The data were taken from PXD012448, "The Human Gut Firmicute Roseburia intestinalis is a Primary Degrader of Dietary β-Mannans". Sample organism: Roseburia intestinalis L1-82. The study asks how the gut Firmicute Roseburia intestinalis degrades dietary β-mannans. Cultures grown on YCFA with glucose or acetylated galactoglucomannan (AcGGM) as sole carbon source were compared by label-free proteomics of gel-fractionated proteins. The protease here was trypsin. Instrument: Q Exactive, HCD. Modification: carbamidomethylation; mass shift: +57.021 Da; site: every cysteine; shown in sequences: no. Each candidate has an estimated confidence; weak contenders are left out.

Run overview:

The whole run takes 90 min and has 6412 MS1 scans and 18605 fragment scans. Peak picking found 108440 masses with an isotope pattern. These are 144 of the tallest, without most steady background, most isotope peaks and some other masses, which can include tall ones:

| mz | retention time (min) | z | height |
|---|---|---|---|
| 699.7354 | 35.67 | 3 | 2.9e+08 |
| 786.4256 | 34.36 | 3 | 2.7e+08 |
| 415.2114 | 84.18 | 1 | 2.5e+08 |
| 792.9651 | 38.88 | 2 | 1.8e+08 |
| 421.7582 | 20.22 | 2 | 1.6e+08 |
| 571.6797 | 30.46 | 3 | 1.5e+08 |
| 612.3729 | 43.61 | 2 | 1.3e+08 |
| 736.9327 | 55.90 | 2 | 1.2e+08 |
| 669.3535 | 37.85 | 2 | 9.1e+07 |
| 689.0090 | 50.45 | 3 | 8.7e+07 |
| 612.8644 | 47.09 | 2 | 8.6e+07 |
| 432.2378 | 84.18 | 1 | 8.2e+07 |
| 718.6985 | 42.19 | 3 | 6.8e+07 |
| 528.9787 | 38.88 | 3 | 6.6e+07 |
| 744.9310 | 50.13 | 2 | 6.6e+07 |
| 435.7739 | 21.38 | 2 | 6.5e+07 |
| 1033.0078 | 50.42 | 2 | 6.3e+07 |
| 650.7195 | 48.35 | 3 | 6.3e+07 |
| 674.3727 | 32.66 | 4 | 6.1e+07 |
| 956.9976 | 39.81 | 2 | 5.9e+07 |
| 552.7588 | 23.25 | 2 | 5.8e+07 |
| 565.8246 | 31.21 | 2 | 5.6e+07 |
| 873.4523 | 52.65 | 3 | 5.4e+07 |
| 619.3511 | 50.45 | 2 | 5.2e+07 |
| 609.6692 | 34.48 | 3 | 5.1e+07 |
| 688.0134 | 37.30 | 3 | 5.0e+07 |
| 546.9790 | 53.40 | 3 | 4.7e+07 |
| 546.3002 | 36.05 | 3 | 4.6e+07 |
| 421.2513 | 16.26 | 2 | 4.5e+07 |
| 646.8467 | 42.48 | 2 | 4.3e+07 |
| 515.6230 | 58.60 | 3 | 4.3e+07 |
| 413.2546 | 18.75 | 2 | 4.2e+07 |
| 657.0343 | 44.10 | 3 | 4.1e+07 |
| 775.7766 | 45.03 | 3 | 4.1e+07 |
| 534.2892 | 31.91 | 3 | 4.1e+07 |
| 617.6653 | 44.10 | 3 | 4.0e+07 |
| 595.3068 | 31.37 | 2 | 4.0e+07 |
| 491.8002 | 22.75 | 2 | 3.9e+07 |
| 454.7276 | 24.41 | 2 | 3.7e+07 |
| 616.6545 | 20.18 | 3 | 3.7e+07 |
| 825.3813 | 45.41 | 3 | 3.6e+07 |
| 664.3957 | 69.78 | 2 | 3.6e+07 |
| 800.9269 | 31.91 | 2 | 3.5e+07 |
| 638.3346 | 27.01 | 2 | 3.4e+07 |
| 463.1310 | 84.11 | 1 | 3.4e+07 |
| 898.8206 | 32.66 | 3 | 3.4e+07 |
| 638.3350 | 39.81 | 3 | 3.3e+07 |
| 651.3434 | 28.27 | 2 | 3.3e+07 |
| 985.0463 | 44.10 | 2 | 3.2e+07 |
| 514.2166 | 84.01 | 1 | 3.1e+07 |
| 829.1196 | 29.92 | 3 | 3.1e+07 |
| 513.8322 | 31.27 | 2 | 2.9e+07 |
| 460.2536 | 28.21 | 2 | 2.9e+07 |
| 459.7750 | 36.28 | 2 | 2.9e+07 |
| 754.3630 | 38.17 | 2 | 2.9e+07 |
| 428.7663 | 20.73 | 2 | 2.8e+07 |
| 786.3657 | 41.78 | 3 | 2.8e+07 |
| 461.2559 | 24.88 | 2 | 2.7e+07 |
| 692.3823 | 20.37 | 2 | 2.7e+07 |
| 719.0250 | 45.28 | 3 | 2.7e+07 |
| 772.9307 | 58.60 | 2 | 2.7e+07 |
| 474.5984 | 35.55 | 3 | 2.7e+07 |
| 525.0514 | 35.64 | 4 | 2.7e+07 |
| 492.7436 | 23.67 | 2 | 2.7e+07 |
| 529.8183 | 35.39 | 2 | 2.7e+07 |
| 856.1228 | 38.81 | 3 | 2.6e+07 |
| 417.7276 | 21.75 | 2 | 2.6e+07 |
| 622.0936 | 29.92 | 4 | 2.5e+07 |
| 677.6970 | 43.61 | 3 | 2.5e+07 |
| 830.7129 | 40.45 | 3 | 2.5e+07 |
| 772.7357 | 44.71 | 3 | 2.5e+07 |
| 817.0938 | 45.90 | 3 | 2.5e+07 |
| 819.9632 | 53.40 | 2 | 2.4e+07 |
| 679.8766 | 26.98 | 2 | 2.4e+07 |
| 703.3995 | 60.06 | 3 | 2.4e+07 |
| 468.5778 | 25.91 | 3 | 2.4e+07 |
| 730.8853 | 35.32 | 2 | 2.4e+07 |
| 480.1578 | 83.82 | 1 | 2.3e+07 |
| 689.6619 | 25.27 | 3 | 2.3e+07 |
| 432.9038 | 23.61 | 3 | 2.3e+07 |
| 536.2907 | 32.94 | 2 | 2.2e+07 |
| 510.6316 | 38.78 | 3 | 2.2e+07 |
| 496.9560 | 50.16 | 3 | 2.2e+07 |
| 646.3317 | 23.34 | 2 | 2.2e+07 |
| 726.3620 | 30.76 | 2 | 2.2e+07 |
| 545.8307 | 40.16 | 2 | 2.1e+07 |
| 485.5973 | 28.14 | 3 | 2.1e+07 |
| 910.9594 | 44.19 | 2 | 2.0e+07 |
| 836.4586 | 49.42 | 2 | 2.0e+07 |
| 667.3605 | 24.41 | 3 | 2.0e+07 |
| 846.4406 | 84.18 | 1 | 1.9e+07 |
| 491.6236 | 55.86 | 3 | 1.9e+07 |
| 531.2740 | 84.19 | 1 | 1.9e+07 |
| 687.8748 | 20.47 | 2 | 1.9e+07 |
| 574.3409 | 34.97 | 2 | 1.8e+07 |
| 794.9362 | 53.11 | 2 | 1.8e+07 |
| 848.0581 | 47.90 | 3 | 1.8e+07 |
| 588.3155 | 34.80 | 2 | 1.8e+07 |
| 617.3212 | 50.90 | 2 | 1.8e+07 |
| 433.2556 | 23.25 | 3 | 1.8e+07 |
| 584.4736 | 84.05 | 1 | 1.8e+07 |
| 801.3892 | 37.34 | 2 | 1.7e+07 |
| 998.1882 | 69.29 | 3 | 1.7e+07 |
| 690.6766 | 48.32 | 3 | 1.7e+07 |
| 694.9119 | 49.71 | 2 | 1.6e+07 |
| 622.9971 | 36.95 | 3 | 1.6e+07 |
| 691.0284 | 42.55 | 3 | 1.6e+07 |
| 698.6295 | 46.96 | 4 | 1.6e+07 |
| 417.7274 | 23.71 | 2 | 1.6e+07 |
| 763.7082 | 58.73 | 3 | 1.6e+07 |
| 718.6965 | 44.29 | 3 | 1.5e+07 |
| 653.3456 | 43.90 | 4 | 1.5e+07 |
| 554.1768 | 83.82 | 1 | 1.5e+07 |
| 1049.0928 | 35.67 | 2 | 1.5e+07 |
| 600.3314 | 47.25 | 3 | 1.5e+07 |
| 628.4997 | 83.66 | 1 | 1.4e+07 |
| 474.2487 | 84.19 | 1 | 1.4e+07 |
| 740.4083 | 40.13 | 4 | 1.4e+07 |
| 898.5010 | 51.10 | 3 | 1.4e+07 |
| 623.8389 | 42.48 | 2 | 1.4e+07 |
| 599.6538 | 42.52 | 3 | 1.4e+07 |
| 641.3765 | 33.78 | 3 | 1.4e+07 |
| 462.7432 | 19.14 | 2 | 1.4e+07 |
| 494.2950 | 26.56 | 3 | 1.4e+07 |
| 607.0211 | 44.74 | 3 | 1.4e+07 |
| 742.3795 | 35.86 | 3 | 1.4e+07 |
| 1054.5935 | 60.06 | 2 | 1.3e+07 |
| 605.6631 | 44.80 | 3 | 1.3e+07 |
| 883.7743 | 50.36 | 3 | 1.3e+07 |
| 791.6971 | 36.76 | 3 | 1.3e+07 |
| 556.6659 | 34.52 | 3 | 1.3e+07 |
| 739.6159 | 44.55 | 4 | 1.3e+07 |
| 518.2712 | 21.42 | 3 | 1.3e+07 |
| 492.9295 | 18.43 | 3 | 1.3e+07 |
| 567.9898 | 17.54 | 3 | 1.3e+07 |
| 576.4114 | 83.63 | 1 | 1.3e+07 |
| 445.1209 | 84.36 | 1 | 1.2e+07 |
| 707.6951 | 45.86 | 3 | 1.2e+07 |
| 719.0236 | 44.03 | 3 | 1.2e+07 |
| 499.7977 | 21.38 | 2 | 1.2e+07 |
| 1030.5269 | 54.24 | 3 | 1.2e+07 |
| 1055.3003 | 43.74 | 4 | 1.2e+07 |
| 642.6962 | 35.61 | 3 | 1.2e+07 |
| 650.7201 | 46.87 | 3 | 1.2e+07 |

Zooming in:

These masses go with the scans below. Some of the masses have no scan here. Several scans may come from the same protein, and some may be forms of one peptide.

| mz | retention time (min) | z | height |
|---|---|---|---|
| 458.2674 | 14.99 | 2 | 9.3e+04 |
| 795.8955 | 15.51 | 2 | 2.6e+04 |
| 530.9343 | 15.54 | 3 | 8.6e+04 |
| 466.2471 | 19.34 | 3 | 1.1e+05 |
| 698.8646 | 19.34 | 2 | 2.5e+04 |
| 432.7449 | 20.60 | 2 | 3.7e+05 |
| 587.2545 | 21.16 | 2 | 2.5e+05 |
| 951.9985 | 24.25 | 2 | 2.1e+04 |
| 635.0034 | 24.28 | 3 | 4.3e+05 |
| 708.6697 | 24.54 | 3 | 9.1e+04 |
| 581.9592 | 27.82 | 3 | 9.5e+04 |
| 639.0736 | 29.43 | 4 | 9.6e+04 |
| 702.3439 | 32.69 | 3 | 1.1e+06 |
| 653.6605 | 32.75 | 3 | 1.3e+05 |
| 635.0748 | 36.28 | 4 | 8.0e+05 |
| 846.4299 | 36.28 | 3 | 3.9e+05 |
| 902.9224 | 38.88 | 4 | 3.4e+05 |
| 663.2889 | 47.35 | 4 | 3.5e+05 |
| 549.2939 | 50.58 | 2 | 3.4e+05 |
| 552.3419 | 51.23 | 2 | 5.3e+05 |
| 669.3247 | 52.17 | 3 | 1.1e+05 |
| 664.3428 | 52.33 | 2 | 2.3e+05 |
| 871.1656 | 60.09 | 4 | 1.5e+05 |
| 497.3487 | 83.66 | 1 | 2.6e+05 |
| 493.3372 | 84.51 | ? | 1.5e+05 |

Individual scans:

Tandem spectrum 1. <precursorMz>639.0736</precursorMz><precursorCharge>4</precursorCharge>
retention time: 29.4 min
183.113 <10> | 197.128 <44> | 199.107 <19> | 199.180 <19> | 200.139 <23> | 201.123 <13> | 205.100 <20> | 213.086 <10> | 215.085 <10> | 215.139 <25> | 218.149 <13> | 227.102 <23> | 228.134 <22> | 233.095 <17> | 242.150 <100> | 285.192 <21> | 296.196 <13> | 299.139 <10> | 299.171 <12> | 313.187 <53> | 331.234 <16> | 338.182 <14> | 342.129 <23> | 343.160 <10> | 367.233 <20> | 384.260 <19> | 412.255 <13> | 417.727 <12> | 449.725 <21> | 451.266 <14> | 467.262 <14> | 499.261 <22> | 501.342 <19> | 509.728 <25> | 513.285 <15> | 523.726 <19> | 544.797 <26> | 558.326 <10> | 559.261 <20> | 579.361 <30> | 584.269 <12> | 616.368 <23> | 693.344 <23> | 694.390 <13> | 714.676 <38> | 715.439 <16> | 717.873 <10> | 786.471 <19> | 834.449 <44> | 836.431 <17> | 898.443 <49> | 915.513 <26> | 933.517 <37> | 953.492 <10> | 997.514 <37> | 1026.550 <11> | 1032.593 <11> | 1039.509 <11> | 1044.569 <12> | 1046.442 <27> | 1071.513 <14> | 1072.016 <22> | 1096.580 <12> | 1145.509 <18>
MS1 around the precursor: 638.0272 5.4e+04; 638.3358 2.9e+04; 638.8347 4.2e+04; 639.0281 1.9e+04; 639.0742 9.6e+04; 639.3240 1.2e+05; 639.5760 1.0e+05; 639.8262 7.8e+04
Fragment assignments:
338.182  y2
451.266  y3
579.361  y4
694.390  y5
898.443  y7
449.725  y7++
997.514  y8
499.261  y8++
1096.580  y9
1071.513  y18++
714.676  y18+++
242.150  b3
313.187  b4
412.255  b5
834.449  y7-CH4SO
417.727  y7-CH4SO++
933.517  y8-CH4SO
467.262  y8-CH4SO++
1039.509  y18-CH4SO++
285.192  a4
384.260  a5
342.129  internal PED
584.269  internal PEDNK
1072.016  y18++ 13C
Proposed sequence: GLAAVPEDNKEDAFVVGM[+15.9949]DKIYR (fairly high)
Source protein: Protein GrpE (grpE, C7GAI1)

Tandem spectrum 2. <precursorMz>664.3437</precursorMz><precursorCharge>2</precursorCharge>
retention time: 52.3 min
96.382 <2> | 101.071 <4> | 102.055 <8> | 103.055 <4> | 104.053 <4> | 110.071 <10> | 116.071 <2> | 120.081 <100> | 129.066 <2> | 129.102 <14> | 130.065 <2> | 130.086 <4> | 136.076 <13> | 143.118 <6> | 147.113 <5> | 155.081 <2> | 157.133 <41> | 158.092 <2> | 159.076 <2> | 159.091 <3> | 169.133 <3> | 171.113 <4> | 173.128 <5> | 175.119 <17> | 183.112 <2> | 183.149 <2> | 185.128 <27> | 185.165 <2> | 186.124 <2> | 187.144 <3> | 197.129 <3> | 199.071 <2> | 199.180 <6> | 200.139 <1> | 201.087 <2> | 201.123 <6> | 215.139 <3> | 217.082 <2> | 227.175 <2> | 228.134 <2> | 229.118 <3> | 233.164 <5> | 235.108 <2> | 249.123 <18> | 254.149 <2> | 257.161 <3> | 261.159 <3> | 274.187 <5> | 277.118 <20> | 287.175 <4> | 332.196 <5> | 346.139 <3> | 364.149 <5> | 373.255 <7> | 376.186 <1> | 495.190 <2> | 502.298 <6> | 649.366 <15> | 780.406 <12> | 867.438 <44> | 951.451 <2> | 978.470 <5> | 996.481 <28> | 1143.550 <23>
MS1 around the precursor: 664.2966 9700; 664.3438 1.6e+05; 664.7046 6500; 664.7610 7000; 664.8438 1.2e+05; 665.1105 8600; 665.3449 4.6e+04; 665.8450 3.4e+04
Fragment assignments:
175.119  y1
274.187  y2
373.255  y3
502.298  y4
649.366  y5
780.406  y6
867.438  y7
996.481  y8
1143.550  y9
185.128  b2
332.196  b3
158.092  y1-NH3
257.161  y2-NH3
978.470  y8-H2O
157.133  a2
199.071  internal ES-H2O
201.123  internal EV-CO
217.082  internal ES
229.118  internal EV
233.164  internal LF-CO
249.123  internal FE-CO
261.159  internal LF
277.118  internal FE
346.139  internal FES-H2O
364.149  internal FES
376.186  internal FEV
495.190  internal FESM
102.055  E immonium
104.053  M immonium
120.081  F immonium
Proposed sequence: ALFESMFEVVR (high)
Source protein: Transcriptional regulator, TetR family (ROSINTL182_08103, C7GDV1)

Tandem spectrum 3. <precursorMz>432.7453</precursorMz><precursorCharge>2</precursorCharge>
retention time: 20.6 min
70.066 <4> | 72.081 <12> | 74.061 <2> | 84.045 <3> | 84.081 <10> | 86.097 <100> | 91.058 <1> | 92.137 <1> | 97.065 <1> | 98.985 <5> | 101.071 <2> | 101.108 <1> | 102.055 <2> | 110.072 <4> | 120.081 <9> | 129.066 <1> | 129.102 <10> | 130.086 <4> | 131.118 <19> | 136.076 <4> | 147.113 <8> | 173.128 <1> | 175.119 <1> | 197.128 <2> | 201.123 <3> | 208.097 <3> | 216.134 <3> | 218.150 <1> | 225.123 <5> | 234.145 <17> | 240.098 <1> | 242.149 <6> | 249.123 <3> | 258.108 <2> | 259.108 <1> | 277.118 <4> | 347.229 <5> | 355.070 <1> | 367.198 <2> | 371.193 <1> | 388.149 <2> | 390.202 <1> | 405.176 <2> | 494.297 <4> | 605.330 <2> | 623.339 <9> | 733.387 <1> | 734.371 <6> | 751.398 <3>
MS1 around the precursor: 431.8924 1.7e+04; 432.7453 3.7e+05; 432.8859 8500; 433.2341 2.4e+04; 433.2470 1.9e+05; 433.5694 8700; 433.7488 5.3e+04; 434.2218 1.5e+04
Fragment assignments:
147.113  y1
234.145  y2
347.229  y3
494.297  y4
623.339  y5
751.398  y6
242.149  b2
371.193  b3
129.102  y1-H2O
130.086  y1-NH3
216.134  y2-H2O
605.330  y5-H2O
733.387  y6-H2O
734.371  y6-NH3
367.198  y6-H2O++
225.123  b2-NH3
173.128  internal LS-CO
201.123  internal LS
240.098  internal QE-H2O
249.123  internal EF-CO
258.108  internal QE
259.108  internal EF-H2O
277.118  internal EF
390.202  internal EFL
405.176  internal QEF
84.045  E-H2O immonium
84.081  K-NH3 immonium
86.097  L/I immonium
101.071  Q immonium
101.108  K immonium
102.055  E immonium
120.081  F immonium
Proposed sequence: LQEFLSK (high)
Source protein: Arginine transport ATP-binding protein ArtM (artM, A0AAQ2UGA3)

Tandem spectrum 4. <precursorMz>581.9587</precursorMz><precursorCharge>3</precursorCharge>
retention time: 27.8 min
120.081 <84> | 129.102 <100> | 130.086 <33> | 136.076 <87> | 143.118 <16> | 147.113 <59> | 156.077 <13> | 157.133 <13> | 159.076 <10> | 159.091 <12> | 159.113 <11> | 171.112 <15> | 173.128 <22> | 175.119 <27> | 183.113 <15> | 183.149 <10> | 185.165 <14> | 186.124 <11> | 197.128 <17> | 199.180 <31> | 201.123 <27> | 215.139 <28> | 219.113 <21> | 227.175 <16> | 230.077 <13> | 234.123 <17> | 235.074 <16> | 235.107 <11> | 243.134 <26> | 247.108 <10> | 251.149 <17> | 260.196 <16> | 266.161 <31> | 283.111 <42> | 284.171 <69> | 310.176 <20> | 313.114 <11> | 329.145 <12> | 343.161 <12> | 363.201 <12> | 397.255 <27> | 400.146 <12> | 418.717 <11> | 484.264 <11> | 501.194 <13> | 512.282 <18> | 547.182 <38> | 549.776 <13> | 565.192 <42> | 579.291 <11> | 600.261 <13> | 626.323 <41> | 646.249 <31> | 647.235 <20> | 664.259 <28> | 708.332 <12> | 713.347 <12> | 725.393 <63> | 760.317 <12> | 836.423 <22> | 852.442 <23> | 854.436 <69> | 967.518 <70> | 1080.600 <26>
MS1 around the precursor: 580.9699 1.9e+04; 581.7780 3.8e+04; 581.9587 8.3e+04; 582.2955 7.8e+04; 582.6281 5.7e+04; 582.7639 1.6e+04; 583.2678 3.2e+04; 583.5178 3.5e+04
Fragment assignments:
147.113  y1
284.171  y2
397.255  y3
512.282  y4
626.323  y5
725.393  y6
363.201  y6++
854.436  y7
967.518  y8
484.264  y8++
1080.600  y9
235.074  b2
565.192  b5
664.259  b6
129.102  y1-H2O
130.086  y1-NH3
266.161  y2-H2O
836.423  y7-H2O
418.717  y7-H2O++
400.146  b4-CH4SO
501.194  b5-CH4SO
547.182  b5-H2O
600.261  b6-CH4SO
646.249  b6-H2O
647.235  b6-NH3
713.347  b7-CH4SO
760.317  b7-NH3
173.128  internal TV-CO
183.113  internal TV-H2O
199.180  internal IL-CO
201.123  internal TV
215.139  internal LE-CO
227.175  internal IL
230.077  internal DN
243.134  internal LE
251.149  internal LH
329.145  internal VND
343.161  internal EVN
Proposed sequence: M[+15.9949]SDNTVILEVNDLHK (high)
Source protein: Arginine transport ATP-binding protein ArtM (artM, A0AAQ2UGA3)

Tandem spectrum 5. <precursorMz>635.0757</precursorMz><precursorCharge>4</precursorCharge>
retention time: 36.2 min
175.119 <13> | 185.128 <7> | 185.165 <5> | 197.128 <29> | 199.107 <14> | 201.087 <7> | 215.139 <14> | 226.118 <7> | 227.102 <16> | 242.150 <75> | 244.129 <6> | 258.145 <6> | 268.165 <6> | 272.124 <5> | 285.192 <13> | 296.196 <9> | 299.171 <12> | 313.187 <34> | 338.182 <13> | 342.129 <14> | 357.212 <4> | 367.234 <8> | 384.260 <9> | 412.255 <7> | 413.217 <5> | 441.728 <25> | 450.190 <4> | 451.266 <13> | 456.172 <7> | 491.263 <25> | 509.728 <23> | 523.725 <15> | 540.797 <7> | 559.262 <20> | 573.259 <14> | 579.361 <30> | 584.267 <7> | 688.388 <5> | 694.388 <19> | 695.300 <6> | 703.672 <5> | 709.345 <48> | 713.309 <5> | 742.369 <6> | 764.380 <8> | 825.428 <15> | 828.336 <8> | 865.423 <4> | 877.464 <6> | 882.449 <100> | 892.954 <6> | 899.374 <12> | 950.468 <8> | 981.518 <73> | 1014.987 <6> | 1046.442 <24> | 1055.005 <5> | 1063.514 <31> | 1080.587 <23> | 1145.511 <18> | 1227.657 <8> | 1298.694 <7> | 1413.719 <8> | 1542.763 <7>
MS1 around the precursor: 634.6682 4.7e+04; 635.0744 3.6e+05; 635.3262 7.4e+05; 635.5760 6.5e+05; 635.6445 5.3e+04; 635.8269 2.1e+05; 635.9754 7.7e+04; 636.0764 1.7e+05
Against scan 1, this peptide measures about 15.99 Da lighter. Recurring here: scan 1's b3, b4, b5, y2, y3, y4 and y5. Moved by the same mass, divided by the ion's charge: scan 1's y7 to 882.449, y7++ to 441.728, y8 to 981.518, y8++ to 491.263, y9 to 1080.587.
Fragment assignments:
175.119  y1
338.182  y2
451.266  y3
579.361  y4
694.388  y5
825.428  y6
413.217  y6++
882.449  y7
441.728  y7++
981.518  y8
491.263  y8++
1080.587  y9
540.797  y9++
1227.657  y10
1298.694  y11
1413.719  y12
1542.763  y13
892.954  y15++
950.468  y16++
1014.987  y17++
1063.514  y18++
709.345  y18+++
742.369  y19+++
242.150  b3
313.187  b4
412.255  b5
865.423  y7-NH3
1055.005  y18-NH3++
285.192  a4
384.260  a5
185.128  internal LA
197.128  internal VP
199.107  internal PE-CO
227.102  internal PE
244.129  internal DK
258.145  internal KE
268.165  internal AVP
342.129  internal PED
357.212  internal DKI
456.172  internal PEDN
584.267  internal PEDNK
713.309  internal PEDNKE
Proposed sequence: GLAAVPEDNKEDAFVVGMDKIYR (high)
Source protein: Protein GrpE (grpE, C7GAI1)

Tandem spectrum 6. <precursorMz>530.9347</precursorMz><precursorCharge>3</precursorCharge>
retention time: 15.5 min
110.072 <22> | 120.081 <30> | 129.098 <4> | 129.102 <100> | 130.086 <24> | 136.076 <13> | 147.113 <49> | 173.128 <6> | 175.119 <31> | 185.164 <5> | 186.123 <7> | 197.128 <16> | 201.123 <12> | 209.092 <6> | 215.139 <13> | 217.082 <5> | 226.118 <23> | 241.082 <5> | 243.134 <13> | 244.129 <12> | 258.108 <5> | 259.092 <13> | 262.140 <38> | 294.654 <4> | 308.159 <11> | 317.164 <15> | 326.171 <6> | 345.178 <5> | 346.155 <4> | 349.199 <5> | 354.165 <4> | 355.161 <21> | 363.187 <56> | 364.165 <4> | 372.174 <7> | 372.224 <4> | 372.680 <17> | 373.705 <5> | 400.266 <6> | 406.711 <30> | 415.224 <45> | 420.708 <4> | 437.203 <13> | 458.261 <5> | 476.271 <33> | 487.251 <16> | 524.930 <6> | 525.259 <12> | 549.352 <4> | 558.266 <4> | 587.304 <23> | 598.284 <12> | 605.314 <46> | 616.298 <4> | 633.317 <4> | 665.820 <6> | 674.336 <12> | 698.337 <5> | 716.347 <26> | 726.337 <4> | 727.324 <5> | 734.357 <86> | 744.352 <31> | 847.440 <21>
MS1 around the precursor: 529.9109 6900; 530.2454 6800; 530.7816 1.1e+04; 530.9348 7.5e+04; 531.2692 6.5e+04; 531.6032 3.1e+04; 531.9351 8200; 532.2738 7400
Fragment assignments:
147.113  y1
262.140  y2
363.187  y3
476.271  y4
605.314  y5
734.357  y6
847.440  y7
674.336  y11++
244.129  b2
372.224  b3
487.251  b4
616.298  b5
744.352  b6
372.680  b6++
558.266  b9++
129.102  y1-H2O
130.086  y1-NH3
345.178  y3-H2O
458.261  y4-H2O
587.304  y5-H2O
716.347  y6-H2O
665.820  y11-NH3++
226.118  b2-H2O
598.284  b5-H2O
726.337  b6-H2O
727.324  b6-NH3
364.165  b6-NH3++
420.708  b7-NH3++
524.930  parent-H2O+++
525.259  parent-NH3+++
197.128  internal LT-H2O
215.139  internal LT
217.082  internal TD
241.082  internal EE-H2O
243.134  internal IE
258.108  internal EQ
259.092  internal EE
354.165  internal IEE-H2O
372.174  internal IEE
Proposed sequence: DKKDEQIEELTDK (high)
Source protein: Protein GrpE (grpE, C7GAI1)

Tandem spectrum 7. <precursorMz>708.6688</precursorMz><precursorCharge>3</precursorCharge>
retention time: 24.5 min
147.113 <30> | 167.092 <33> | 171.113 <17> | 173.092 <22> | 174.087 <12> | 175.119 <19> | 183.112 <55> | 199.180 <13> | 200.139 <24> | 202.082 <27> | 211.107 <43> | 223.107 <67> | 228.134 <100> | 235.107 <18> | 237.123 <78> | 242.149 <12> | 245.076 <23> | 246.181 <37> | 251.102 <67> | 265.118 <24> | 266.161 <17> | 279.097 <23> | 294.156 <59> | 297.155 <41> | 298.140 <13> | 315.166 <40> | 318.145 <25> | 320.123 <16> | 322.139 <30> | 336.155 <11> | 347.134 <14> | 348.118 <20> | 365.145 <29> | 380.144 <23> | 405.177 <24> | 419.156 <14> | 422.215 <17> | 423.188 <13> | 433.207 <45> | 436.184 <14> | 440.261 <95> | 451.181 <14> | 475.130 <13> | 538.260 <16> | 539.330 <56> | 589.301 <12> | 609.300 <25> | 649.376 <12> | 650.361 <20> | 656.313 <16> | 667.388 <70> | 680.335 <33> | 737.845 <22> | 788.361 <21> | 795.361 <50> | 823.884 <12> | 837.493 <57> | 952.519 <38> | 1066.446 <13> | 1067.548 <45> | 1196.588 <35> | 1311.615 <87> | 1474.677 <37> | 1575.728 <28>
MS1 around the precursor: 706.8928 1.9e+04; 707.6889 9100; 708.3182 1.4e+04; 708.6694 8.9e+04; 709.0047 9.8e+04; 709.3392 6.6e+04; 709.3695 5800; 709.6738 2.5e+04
Fragment assignments: no assignments
Proposed sequence: no peptide assigned

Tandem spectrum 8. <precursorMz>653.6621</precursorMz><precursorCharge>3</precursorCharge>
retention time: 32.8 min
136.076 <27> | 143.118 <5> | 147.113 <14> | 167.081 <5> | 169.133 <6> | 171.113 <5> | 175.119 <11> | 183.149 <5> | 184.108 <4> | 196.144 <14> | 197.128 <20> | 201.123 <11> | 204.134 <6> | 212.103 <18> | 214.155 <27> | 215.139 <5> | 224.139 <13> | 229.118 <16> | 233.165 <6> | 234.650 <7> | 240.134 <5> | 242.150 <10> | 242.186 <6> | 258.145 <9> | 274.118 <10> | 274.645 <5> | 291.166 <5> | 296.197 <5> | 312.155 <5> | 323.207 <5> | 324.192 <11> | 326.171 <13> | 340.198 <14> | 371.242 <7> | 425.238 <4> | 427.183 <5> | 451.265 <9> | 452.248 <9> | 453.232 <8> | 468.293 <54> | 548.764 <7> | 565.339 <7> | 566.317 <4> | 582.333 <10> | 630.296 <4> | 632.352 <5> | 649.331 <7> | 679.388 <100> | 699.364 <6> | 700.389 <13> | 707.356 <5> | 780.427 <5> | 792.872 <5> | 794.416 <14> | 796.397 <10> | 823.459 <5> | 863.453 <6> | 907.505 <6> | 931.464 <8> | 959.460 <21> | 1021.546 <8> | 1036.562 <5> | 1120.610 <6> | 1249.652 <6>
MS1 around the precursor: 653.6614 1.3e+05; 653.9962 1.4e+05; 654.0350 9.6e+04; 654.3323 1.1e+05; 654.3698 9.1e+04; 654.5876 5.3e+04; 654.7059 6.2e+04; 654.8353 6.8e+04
Fragment assignments:
147.113  y1
700.389  y6
863.453  y7
649.331  b5
796.397  b6
959.460  b7
548.764  b8++
630.296  b9++
792.872  b12++
258.145  y2-H2O
184.108  b3-H2O++
931.464  a7
136.076  Y immonium
Proposed sequence: RLDTYFYHYPLDVEK (high)
Source protein: tRNA pseudouridine synthase A (truA, C7G8K6)

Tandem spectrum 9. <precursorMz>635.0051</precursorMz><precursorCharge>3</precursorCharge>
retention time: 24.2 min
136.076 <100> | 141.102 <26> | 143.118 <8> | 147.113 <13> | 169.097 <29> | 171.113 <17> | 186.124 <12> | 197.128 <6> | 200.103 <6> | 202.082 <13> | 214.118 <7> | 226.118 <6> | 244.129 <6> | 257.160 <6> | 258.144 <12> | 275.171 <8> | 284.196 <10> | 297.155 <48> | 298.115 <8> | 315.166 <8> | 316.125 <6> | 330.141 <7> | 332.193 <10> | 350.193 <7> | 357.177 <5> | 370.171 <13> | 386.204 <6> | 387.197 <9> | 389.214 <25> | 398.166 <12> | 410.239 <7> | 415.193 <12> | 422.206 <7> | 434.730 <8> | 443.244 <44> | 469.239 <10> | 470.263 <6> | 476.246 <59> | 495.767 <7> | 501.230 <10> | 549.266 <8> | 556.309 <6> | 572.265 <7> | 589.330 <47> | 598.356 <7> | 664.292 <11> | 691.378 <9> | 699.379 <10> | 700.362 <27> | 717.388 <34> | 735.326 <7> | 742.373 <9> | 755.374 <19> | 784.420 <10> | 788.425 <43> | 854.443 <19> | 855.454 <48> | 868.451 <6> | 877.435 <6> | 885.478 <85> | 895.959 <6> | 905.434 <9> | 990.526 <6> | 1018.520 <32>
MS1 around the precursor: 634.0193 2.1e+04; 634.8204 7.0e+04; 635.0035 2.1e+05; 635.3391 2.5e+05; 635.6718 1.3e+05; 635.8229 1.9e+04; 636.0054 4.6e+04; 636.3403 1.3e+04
Fragment assignments:
147.113  y1
275.171  y2
332.193  y3
389.214  y4
476.246  y5
589.330  y6
717.388  y7
788.425  y8
885.478  y9
443.244  y9++
171.113  b2
284.196  b3
470.263  b5
598.356  b6
784.420  b8
855.454  b9
1018.520  b10
257.160  y2-H2O
258.144  y2-NH3
315.166  y3-NH3
699.379  y7-H2O
700.362  y7-NH3
350.193  y7-H2O++
386.204  y8-NH3++
868.451  y9-NH3
434.730  y9-NH3++
143.118  a2
990.526  a10
141.102  internal PA-CO
169.097  internal PA
200.103  internal AQ
244.129  internal DK
297.155  internal PAQ
330.141  internal SGGQ
357.177  internal GLAD
410.239  internal PAQL
136.076  Y immonium
Proposed sequence: IGLADKADAYPAQLSGGQK (high)
Source protein: Arginine transport ATP-binding protein ArtM (artM, A0AAQ2UGA3)
Likely interfering peptide: GGSNVVGYLM[+15.9949]QK, charge 2, m/z 634.82; its peaks: b3 202.082, b4 316.125, b5 415.193, y3 422.206, y6 755.374, y7 854.443

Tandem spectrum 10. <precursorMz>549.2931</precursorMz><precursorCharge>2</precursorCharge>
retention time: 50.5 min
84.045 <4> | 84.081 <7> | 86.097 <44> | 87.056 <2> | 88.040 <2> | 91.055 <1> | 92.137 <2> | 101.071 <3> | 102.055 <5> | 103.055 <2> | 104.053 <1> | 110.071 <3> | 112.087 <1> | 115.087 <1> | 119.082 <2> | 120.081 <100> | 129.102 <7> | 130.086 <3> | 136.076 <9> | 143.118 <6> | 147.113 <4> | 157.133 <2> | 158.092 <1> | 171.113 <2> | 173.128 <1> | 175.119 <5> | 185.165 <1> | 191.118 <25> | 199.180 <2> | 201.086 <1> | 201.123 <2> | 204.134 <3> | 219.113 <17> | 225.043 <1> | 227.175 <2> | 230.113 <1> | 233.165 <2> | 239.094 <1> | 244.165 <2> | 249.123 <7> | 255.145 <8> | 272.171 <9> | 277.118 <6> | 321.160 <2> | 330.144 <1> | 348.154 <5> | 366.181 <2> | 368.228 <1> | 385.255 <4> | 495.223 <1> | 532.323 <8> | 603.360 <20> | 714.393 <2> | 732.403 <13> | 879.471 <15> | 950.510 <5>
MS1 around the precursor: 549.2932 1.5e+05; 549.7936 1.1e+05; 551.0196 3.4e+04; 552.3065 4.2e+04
Fragment assignments:
175.119  y1
272.171  y2
385.255  y3
532.323  y4
603.360  y5
732.403  y6
879.471  y7
950.510  y8
219.113  b2
366.181  b3
495.223  b4
158.092  y1-NH3
255.145  y2-NH3
368.228  y3-NH3
714.393  y6-H2O
191.118  a2
201.086  internal EA
249.123  internal FE-CO
277.118  internal FE
330.144  internal AFE-H2O
348.154  internal AFE
84.045  E-H2O immonium
86.097  L/I immonium
102.055  E immonium
112.087  R-NH3 immonium
120.081  F immonium
Proposed sequence: FAFEAFLPR (high)
Source protein: Ribosomal RNA small subunit methyltransferase I (rsmI, C7G999)

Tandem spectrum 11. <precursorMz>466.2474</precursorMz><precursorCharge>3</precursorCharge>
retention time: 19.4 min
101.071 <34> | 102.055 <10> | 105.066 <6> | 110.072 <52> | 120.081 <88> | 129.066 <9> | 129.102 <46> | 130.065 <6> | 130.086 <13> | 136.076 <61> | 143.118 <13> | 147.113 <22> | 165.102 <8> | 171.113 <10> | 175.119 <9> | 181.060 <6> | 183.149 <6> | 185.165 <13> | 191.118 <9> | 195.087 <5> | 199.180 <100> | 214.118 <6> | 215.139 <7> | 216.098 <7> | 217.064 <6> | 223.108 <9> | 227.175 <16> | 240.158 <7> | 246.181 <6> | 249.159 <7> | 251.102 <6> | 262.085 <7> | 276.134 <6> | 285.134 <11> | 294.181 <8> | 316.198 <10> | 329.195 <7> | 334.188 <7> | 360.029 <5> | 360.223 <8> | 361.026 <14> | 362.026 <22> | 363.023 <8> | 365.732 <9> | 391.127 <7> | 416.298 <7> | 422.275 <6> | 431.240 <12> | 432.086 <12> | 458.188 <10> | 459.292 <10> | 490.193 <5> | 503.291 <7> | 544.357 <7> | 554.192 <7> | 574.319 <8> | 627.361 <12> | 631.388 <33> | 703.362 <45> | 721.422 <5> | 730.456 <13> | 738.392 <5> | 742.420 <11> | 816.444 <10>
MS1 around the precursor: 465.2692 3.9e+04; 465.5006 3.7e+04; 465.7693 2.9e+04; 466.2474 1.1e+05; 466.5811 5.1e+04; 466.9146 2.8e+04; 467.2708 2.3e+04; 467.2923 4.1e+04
Fragment assignments:
147.113  y1
416.298  y3
544.357  y4
631.388  y5
316.198  y5++
730.456  y6
365.732  y6++
422.275  y7++
262.085  b2
391.127  b3
554.192  b4
129.102  y1-H2O
130.086  y1-NH3
490.193  b4-CH4SO
101.071  Q immonium
102.055  E immonium
136.076  Y immonium
Proposed sequence: M[+15.9949]NEYLVSQLRK (high)
Source protein: Anti-toxin, Xre-like (RIL182_02291, C7GC49)

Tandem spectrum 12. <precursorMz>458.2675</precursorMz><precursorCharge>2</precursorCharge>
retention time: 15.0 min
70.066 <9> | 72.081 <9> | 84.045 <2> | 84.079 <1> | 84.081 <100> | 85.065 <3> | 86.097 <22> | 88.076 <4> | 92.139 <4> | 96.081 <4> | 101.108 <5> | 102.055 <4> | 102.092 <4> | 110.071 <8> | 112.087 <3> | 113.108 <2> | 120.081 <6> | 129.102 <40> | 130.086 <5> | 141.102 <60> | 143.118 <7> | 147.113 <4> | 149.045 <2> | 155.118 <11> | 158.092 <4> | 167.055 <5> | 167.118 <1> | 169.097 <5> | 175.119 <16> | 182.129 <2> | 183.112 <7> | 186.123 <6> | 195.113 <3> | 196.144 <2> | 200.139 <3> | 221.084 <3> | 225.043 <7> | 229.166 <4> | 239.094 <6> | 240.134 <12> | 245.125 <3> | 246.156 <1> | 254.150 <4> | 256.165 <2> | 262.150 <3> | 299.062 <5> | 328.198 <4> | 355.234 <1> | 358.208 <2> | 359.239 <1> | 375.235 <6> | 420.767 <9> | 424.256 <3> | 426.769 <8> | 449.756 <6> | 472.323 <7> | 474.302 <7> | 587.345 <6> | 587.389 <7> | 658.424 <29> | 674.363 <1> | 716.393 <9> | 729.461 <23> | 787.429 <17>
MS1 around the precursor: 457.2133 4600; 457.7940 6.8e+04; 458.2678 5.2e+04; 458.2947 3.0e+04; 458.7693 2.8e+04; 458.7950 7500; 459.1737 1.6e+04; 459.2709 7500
Fragment assignments:
175.119  y1
246.156  y2
359.239  y3
472.323  y4
587.345  y5
716.393  y6
787.429  y7
200.139  b2
158.092  y1-NH3
182.129  b2-H2O
183.112  b2-NH3
101.108  a1
449.756  parent-NH3++
84.045  E-H2O immonium
84.081  K-NH3 immonium
86.097  L/I immonium
102.055  E immonium
112.087  R-NH3 immonium
Proposed sequence: KAEDLLAR (high)
Source protein: Arginine transport ATP-binding protein ArtM (artM, A0AAQ2UGA3)

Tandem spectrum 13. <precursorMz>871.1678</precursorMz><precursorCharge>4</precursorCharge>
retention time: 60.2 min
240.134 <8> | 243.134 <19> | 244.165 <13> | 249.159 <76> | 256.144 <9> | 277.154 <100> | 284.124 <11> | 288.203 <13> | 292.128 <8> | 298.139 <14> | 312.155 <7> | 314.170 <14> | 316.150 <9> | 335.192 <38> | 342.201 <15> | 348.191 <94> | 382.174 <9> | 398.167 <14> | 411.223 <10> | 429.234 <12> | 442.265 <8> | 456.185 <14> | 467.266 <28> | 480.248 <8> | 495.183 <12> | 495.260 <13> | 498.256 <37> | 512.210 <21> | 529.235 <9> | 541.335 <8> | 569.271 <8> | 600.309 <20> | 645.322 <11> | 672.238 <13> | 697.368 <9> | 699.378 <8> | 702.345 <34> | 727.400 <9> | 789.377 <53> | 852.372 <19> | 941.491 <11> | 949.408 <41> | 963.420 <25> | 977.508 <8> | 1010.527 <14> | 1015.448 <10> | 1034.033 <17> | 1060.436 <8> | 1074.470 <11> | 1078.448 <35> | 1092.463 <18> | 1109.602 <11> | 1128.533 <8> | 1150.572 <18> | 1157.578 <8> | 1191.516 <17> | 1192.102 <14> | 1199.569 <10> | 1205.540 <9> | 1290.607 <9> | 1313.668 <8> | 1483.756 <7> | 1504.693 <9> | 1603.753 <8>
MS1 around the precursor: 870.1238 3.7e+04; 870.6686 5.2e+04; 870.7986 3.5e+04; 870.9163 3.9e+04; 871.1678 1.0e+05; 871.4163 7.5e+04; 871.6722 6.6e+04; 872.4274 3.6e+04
Fragment assignments: no assignments
Proposed sequence: unassigned

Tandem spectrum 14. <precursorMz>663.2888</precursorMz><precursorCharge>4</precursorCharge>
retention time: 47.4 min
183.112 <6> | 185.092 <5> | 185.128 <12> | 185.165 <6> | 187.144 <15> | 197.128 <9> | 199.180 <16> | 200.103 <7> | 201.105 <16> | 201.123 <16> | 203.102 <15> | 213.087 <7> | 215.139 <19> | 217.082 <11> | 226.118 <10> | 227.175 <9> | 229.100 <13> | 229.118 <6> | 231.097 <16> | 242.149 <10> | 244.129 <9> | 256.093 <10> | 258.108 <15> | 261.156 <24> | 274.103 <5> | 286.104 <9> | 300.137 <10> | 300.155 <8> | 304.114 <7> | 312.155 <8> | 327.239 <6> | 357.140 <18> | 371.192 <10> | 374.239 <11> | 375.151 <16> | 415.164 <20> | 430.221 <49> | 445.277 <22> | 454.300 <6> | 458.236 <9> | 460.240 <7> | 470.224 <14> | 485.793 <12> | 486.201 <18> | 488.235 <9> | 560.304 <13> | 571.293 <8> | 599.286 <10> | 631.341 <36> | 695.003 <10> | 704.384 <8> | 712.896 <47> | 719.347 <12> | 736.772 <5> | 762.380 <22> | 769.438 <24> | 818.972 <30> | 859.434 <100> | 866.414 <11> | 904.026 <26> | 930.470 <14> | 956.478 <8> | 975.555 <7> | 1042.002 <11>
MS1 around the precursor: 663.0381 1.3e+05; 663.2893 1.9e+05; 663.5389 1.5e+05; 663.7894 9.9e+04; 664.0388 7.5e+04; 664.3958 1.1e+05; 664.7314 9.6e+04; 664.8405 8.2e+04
Fragment assignments: no assignments
Proposed sequence: no confident match

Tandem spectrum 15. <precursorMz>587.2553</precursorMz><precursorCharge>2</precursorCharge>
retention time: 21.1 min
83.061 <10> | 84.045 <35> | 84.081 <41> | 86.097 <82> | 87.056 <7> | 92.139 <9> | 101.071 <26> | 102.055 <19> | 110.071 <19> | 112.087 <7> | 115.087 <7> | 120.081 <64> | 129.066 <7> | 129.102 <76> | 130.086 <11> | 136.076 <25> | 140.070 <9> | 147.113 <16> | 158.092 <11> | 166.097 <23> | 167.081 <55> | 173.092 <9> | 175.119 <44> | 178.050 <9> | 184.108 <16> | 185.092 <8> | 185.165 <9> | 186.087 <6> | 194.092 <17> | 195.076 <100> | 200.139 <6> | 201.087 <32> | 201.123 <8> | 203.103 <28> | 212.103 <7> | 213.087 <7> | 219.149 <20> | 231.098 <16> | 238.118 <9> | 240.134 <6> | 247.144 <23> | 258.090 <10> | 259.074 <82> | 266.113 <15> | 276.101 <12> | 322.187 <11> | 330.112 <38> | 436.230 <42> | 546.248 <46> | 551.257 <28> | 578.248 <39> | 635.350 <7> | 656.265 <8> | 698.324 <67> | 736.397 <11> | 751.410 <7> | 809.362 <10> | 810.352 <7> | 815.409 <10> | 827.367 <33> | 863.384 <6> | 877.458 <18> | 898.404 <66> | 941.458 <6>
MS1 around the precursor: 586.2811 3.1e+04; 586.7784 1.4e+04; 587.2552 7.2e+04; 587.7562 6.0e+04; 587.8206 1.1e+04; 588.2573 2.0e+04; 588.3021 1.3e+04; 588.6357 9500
Fragment assignments:
175.119  y1
322.187  y2
436.230  y3
551.257  y4
698.324  y5
827.367  y6
898.404  y7
276.101  b2
158.092  y1-NH3
809.362  y6-H2O
212.103  b2-CH4SO
258.090  b2-H2O
259.074  b2-NH3
330.112  b3-NH3
101.071  a1
578.248  parent-H2O++
84.045  E-H2O immonium
87.056  N immonium
102.055  E immonium
112.087  R-NH3 immonium
120.081  F immonium
Proposed sequence: QM[+15.9949]AEFDNFR (high)
Source protein: Protein GrpE (grpE, C7GAI1)

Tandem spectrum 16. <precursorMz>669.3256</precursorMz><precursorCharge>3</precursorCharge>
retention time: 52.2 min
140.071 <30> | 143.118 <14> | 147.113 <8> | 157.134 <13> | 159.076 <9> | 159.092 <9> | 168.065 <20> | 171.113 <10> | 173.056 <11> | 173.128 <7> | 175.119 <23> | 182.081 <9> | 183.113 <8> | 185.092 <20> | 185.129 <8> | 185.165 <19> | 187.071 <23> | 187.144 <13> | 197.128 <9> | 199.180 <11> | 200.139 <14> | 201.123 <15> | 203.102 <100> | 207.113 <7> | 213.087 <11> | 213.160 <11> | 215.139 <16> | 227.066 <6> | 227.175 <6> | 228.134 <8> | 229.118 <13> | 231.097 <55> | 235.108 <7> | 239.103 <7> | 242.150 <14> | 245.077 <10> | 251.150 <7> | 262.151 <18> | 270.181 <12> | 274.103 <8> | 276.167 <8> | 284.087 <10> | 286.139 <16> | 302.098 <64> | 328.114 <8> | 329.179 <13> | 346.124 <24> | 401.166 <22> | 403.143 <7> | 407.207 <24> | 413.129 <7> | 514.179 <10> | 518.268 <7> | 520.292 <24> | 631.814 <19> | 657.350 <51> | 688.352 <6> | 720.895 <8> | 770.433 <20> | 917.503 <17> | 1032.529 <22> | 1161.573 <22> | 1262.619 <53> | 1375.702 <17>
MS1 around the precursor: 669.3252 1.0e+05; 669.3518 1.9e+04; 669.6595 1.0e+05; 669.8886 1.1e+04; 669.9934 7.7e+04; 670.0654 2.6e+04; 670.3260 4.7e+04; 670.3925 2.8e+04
Fragment assignments:
175.119  y1
276.167  y2
407.207  y3
520.292  y4
657.350  y5
329.179  y5++
770.433  y6
917.503  y7
1032.529  y8
1161.573  y9
1262.619  y10
631.814  y10++
1375.702  y11
688.352  y11++
231.097  b2
346.124  b3
403.143  b4
213.087  b2-H2O
328.114  b3-H2O
514.179  b5-H2O
203.102  a2
159.076  internal GE-CO
173.056  internal DG
185.165  internal VI-CO
187.071  internal GE
187.144  internal IT-CO
197.128  internal IT-H2O
201.123  internal EV-CO
213.160  internal VI
215.139  internal IT
227.066  internal ED-H2O
229.118  internal EV
245.077  internal ED
251.150  internal IH
284.087  internal EDG-H2O
286.139  internal GEV
302.098  internal EDG
401.166  internal DGEV
Proposed sequence: TEDGEVITEDFIHIMTR (high)
Source protein: Transcriptional regulator, TetR family (ROSINTL182_08103, C7GDV1)

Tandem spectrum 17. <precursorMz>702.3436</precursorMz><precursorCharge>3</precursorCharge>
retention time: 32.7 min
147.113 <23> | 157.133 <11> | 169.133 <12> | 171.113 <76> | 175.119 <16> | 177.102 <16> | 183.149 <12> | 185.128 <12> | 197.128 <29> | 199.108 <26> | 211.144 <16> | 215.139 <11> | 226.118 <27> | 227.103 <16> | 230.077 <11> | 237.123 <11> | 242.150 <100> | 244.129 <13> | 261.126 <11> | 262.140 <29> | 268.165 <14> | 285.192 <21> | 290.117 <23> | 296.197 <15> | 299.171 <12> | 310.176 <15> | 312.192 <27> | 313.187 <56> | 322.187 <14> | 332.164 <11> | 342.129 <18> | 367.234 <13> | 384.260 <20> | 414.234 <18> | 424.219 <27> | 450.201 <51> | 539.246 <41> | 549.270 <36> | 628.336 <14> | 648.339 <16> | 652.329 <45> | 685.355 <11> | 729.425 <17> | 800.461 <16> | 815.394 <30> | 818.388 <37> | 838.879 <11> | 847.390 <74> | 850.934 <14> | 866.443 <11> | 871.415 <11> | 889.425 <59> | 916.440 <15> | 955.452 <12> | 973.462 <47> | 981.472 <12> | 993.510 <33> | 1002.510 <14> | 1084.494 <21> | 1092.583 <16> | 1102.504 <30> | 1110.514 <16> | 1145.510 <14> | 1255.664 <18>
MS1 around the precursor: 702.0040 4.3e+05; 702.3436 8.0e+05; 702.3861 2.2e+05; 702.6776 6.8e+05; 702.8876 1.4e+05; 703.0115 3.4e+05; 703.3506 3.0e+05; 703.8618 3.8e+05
Against scan 5, this peptide measures about 432.26 Da lighter. Shared peaks include that scan's b3 and b4. Moved by the same mass, divided by the ion's charge: scan 5's y11 to 866.443 (y8 here), y12 to 981.472 (y9 here), y13 to 1110.514 (y10 here), y18++ to 847.390 (y15++ here).
Fragment assignments:
147.113  y1
262.140  y2
450.201  y4
549.270  y5
648.339  y6
866.443  y8
981.472  y9
1110.514  y10
847.390  y15++
171.113  b2
242.150  b3
313.187  b4
244.129  y2-H2O
838.879  y15-NH3++
285.192  a4
268.165  internal AVP
342.129  internal PED
Proposed sequence: GLAAVPEDNKEDAFVVGMDK (high)
Source protein: Protein GrpE (grpE, C7GAI1)
Likely interfering peptide: DKGITSTDAIEGTYLDNYK, charge 3, m/z 702.01; its peaks: y2 310.176, b4 414.234, y3 424.219, y4 539.246, y5 652.329, y6 815.394, b8 818.388, b9 889.425, y7 916.440, y8 973.462, b10 1002.510, y9 1102.504

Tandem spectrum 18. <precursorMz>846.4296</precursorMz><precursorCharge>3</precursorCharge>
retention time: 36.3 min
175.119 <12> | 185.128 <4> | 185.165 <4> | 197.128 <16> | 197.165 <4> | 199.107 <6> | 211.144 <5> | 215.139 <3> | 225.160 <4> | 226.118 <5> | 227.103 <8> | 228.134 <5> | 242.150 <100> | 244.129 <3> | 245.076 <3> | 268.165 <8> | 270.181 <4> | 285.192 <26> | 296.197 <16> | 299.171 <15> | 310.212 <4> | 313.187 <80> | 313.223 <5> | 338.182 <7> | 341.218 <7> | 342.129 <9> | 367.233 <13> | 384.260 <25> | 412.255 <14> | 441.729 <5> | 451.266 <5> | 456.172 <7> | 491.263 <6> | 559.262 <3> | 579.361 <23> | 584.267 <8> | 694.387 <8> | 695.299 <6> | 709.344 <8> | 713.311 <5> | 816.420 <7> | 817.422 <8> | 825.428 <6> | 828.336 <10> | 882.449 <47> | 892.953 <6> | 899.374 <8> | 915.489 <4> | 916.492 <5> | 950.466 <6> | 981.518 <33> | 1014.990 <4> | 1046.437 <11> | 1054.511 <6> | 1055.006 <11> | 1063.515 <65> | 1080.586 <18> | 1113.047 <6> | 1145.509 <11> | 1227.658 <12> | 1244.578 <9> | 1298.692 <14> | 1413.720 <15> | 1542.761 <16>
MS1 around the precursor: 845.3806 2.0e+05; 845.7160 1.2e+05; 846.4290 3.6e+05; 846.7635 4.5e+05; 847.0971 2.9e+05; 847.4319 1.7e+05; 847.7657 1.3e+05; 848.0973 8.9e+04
The same neutral mass as scan 5, at another charge and at about the same time. Recurring here: that scan's y10, y11, y12, y13, y15++, y16++, y17++ and y18++.
Fragment assignments:
175.119  y1
338.182  y2
451.266  y3
579.361  y4
694.387  y5
825.428  y6
882.449  y7
441.729  y7++
981.518  y8
491.263  y8++
1080.586  y9
1227.658  y10
1298.692  y11
1413.720  y12
1542.761  y13
892.953  y15++
950.466  y16++
1014.990  y17++
1063.515  y18++
1113.047  y19++
242.150  b3
313.187  b4
412.255  b5
1054.511  y18-H2O++
1055.006  y18-NH3++
285.192  a4
384.260  a5
185.128  internal LA
197.128  internal VP
199.107  internal PE-CO
227.103  internal PE
244.129  internal DK
245.076  internal ED
268.165  internal AVP
342.129  internal PED
456.172  internal PEDN
584.267  internal PEDNK
713.311  internal PEDNKE
Proposed sequence: GLAAVPEDNKEDAFVVGMDKIYR (high)
Source protein: Protein GrpE (grpE, C7GAI1)

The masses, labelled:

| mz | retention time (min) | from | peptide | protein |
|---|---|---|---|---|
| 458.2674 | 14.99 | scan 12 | KAEDLLAR | artM |
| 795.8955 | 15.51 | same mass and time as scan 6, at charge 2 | DKKDEQIEELTDK | grpE |
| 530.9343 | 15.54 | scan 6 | DKKDEQIEELTDK | grpE |
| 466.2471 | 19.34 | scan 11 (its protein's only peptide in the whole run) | M[+15.9949]NEYLVSQLRK | Anti-toxin, Xre-like (C7GC49) (rests on one peptide) |
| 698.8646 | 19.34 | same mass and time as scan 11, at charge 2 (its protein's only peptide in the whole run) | M[+15.9949]NEYLVSQLRK | Anti-toxin, Xre-like (C7GC49) (rests on one peptide) |
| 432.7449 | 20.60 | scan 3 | LQEFLSK | artM |
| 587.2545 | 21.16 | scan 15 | QM[+15.9949]AEFDNFR | grpE |
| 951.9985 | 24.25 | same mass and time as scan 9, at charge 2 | IGLADKADAYPAQLSGGQK | artM |
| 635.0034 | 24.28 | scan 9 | IGLADKADAYPAQLSGGQK | artM |
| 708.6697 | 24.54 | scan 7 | no label | - |
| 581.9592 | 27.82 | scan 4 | M[+15.9949]SDNTVILEVNDLHK | artM |
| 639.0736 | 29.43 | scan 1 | GLAAVPEDNKEDAFVVGM[+15.9949]DKIYR | grpE |
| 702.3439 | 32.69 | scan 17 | GLAAVPEDNKEDAFVVGMDK | grpE |
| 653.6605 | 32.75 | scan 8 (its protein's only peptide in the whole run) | RLDTYFYHYPLDVEK | truA (rests on one peptide) |
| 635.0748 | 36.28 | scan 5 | GLAAVPEDNKEDAFVVGMDKIYR | grpE |
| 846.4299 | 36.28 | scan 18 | GLAAVPEDNKEDAFVVGMDKIYR | grpE |
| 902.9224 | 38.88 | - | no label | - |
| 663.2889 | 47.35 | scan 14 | no label | - |
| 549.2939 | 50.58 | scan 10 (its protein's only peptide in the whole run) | FAFEAFLPR | rsmI (rests on one peptide) |
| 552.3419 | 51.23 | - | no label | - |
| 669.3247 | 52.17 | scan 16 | TEDGEVITEDFIHIMTR | Transcriptional regulator, TetR family (C7GDV1) |
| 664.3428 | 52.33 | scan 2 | ALFESMFEVVR | Transcriptional regulator, TetR family (C7GDV1) |
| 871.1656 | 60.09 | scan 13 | no label | - |
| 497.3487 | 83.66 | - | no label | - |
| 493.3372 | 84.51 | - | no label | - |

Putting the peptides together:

- Scans 1, 5, 6, 15, 17 and 18: 4 peptides of Protein GrpE (grpE, C7GAI1). These scans cover residues 67-79, 83-91 and 123-145 of its 211 residues.
- Scans 2 and 16: 2 peptides of Transcriptional regulator, TetR family (ROSINTL182_08103, C7GDV1). These scans cover residues 153-180 of its 210 residues.
- Scans 3, 4, 9 and 12: 4 peptides of Arginine transport ATP-binding protein ArtM (artM, A0AAQ2UGA3). These scans cover residues 1-15, 122-148 and 238-244 of its 246 residues.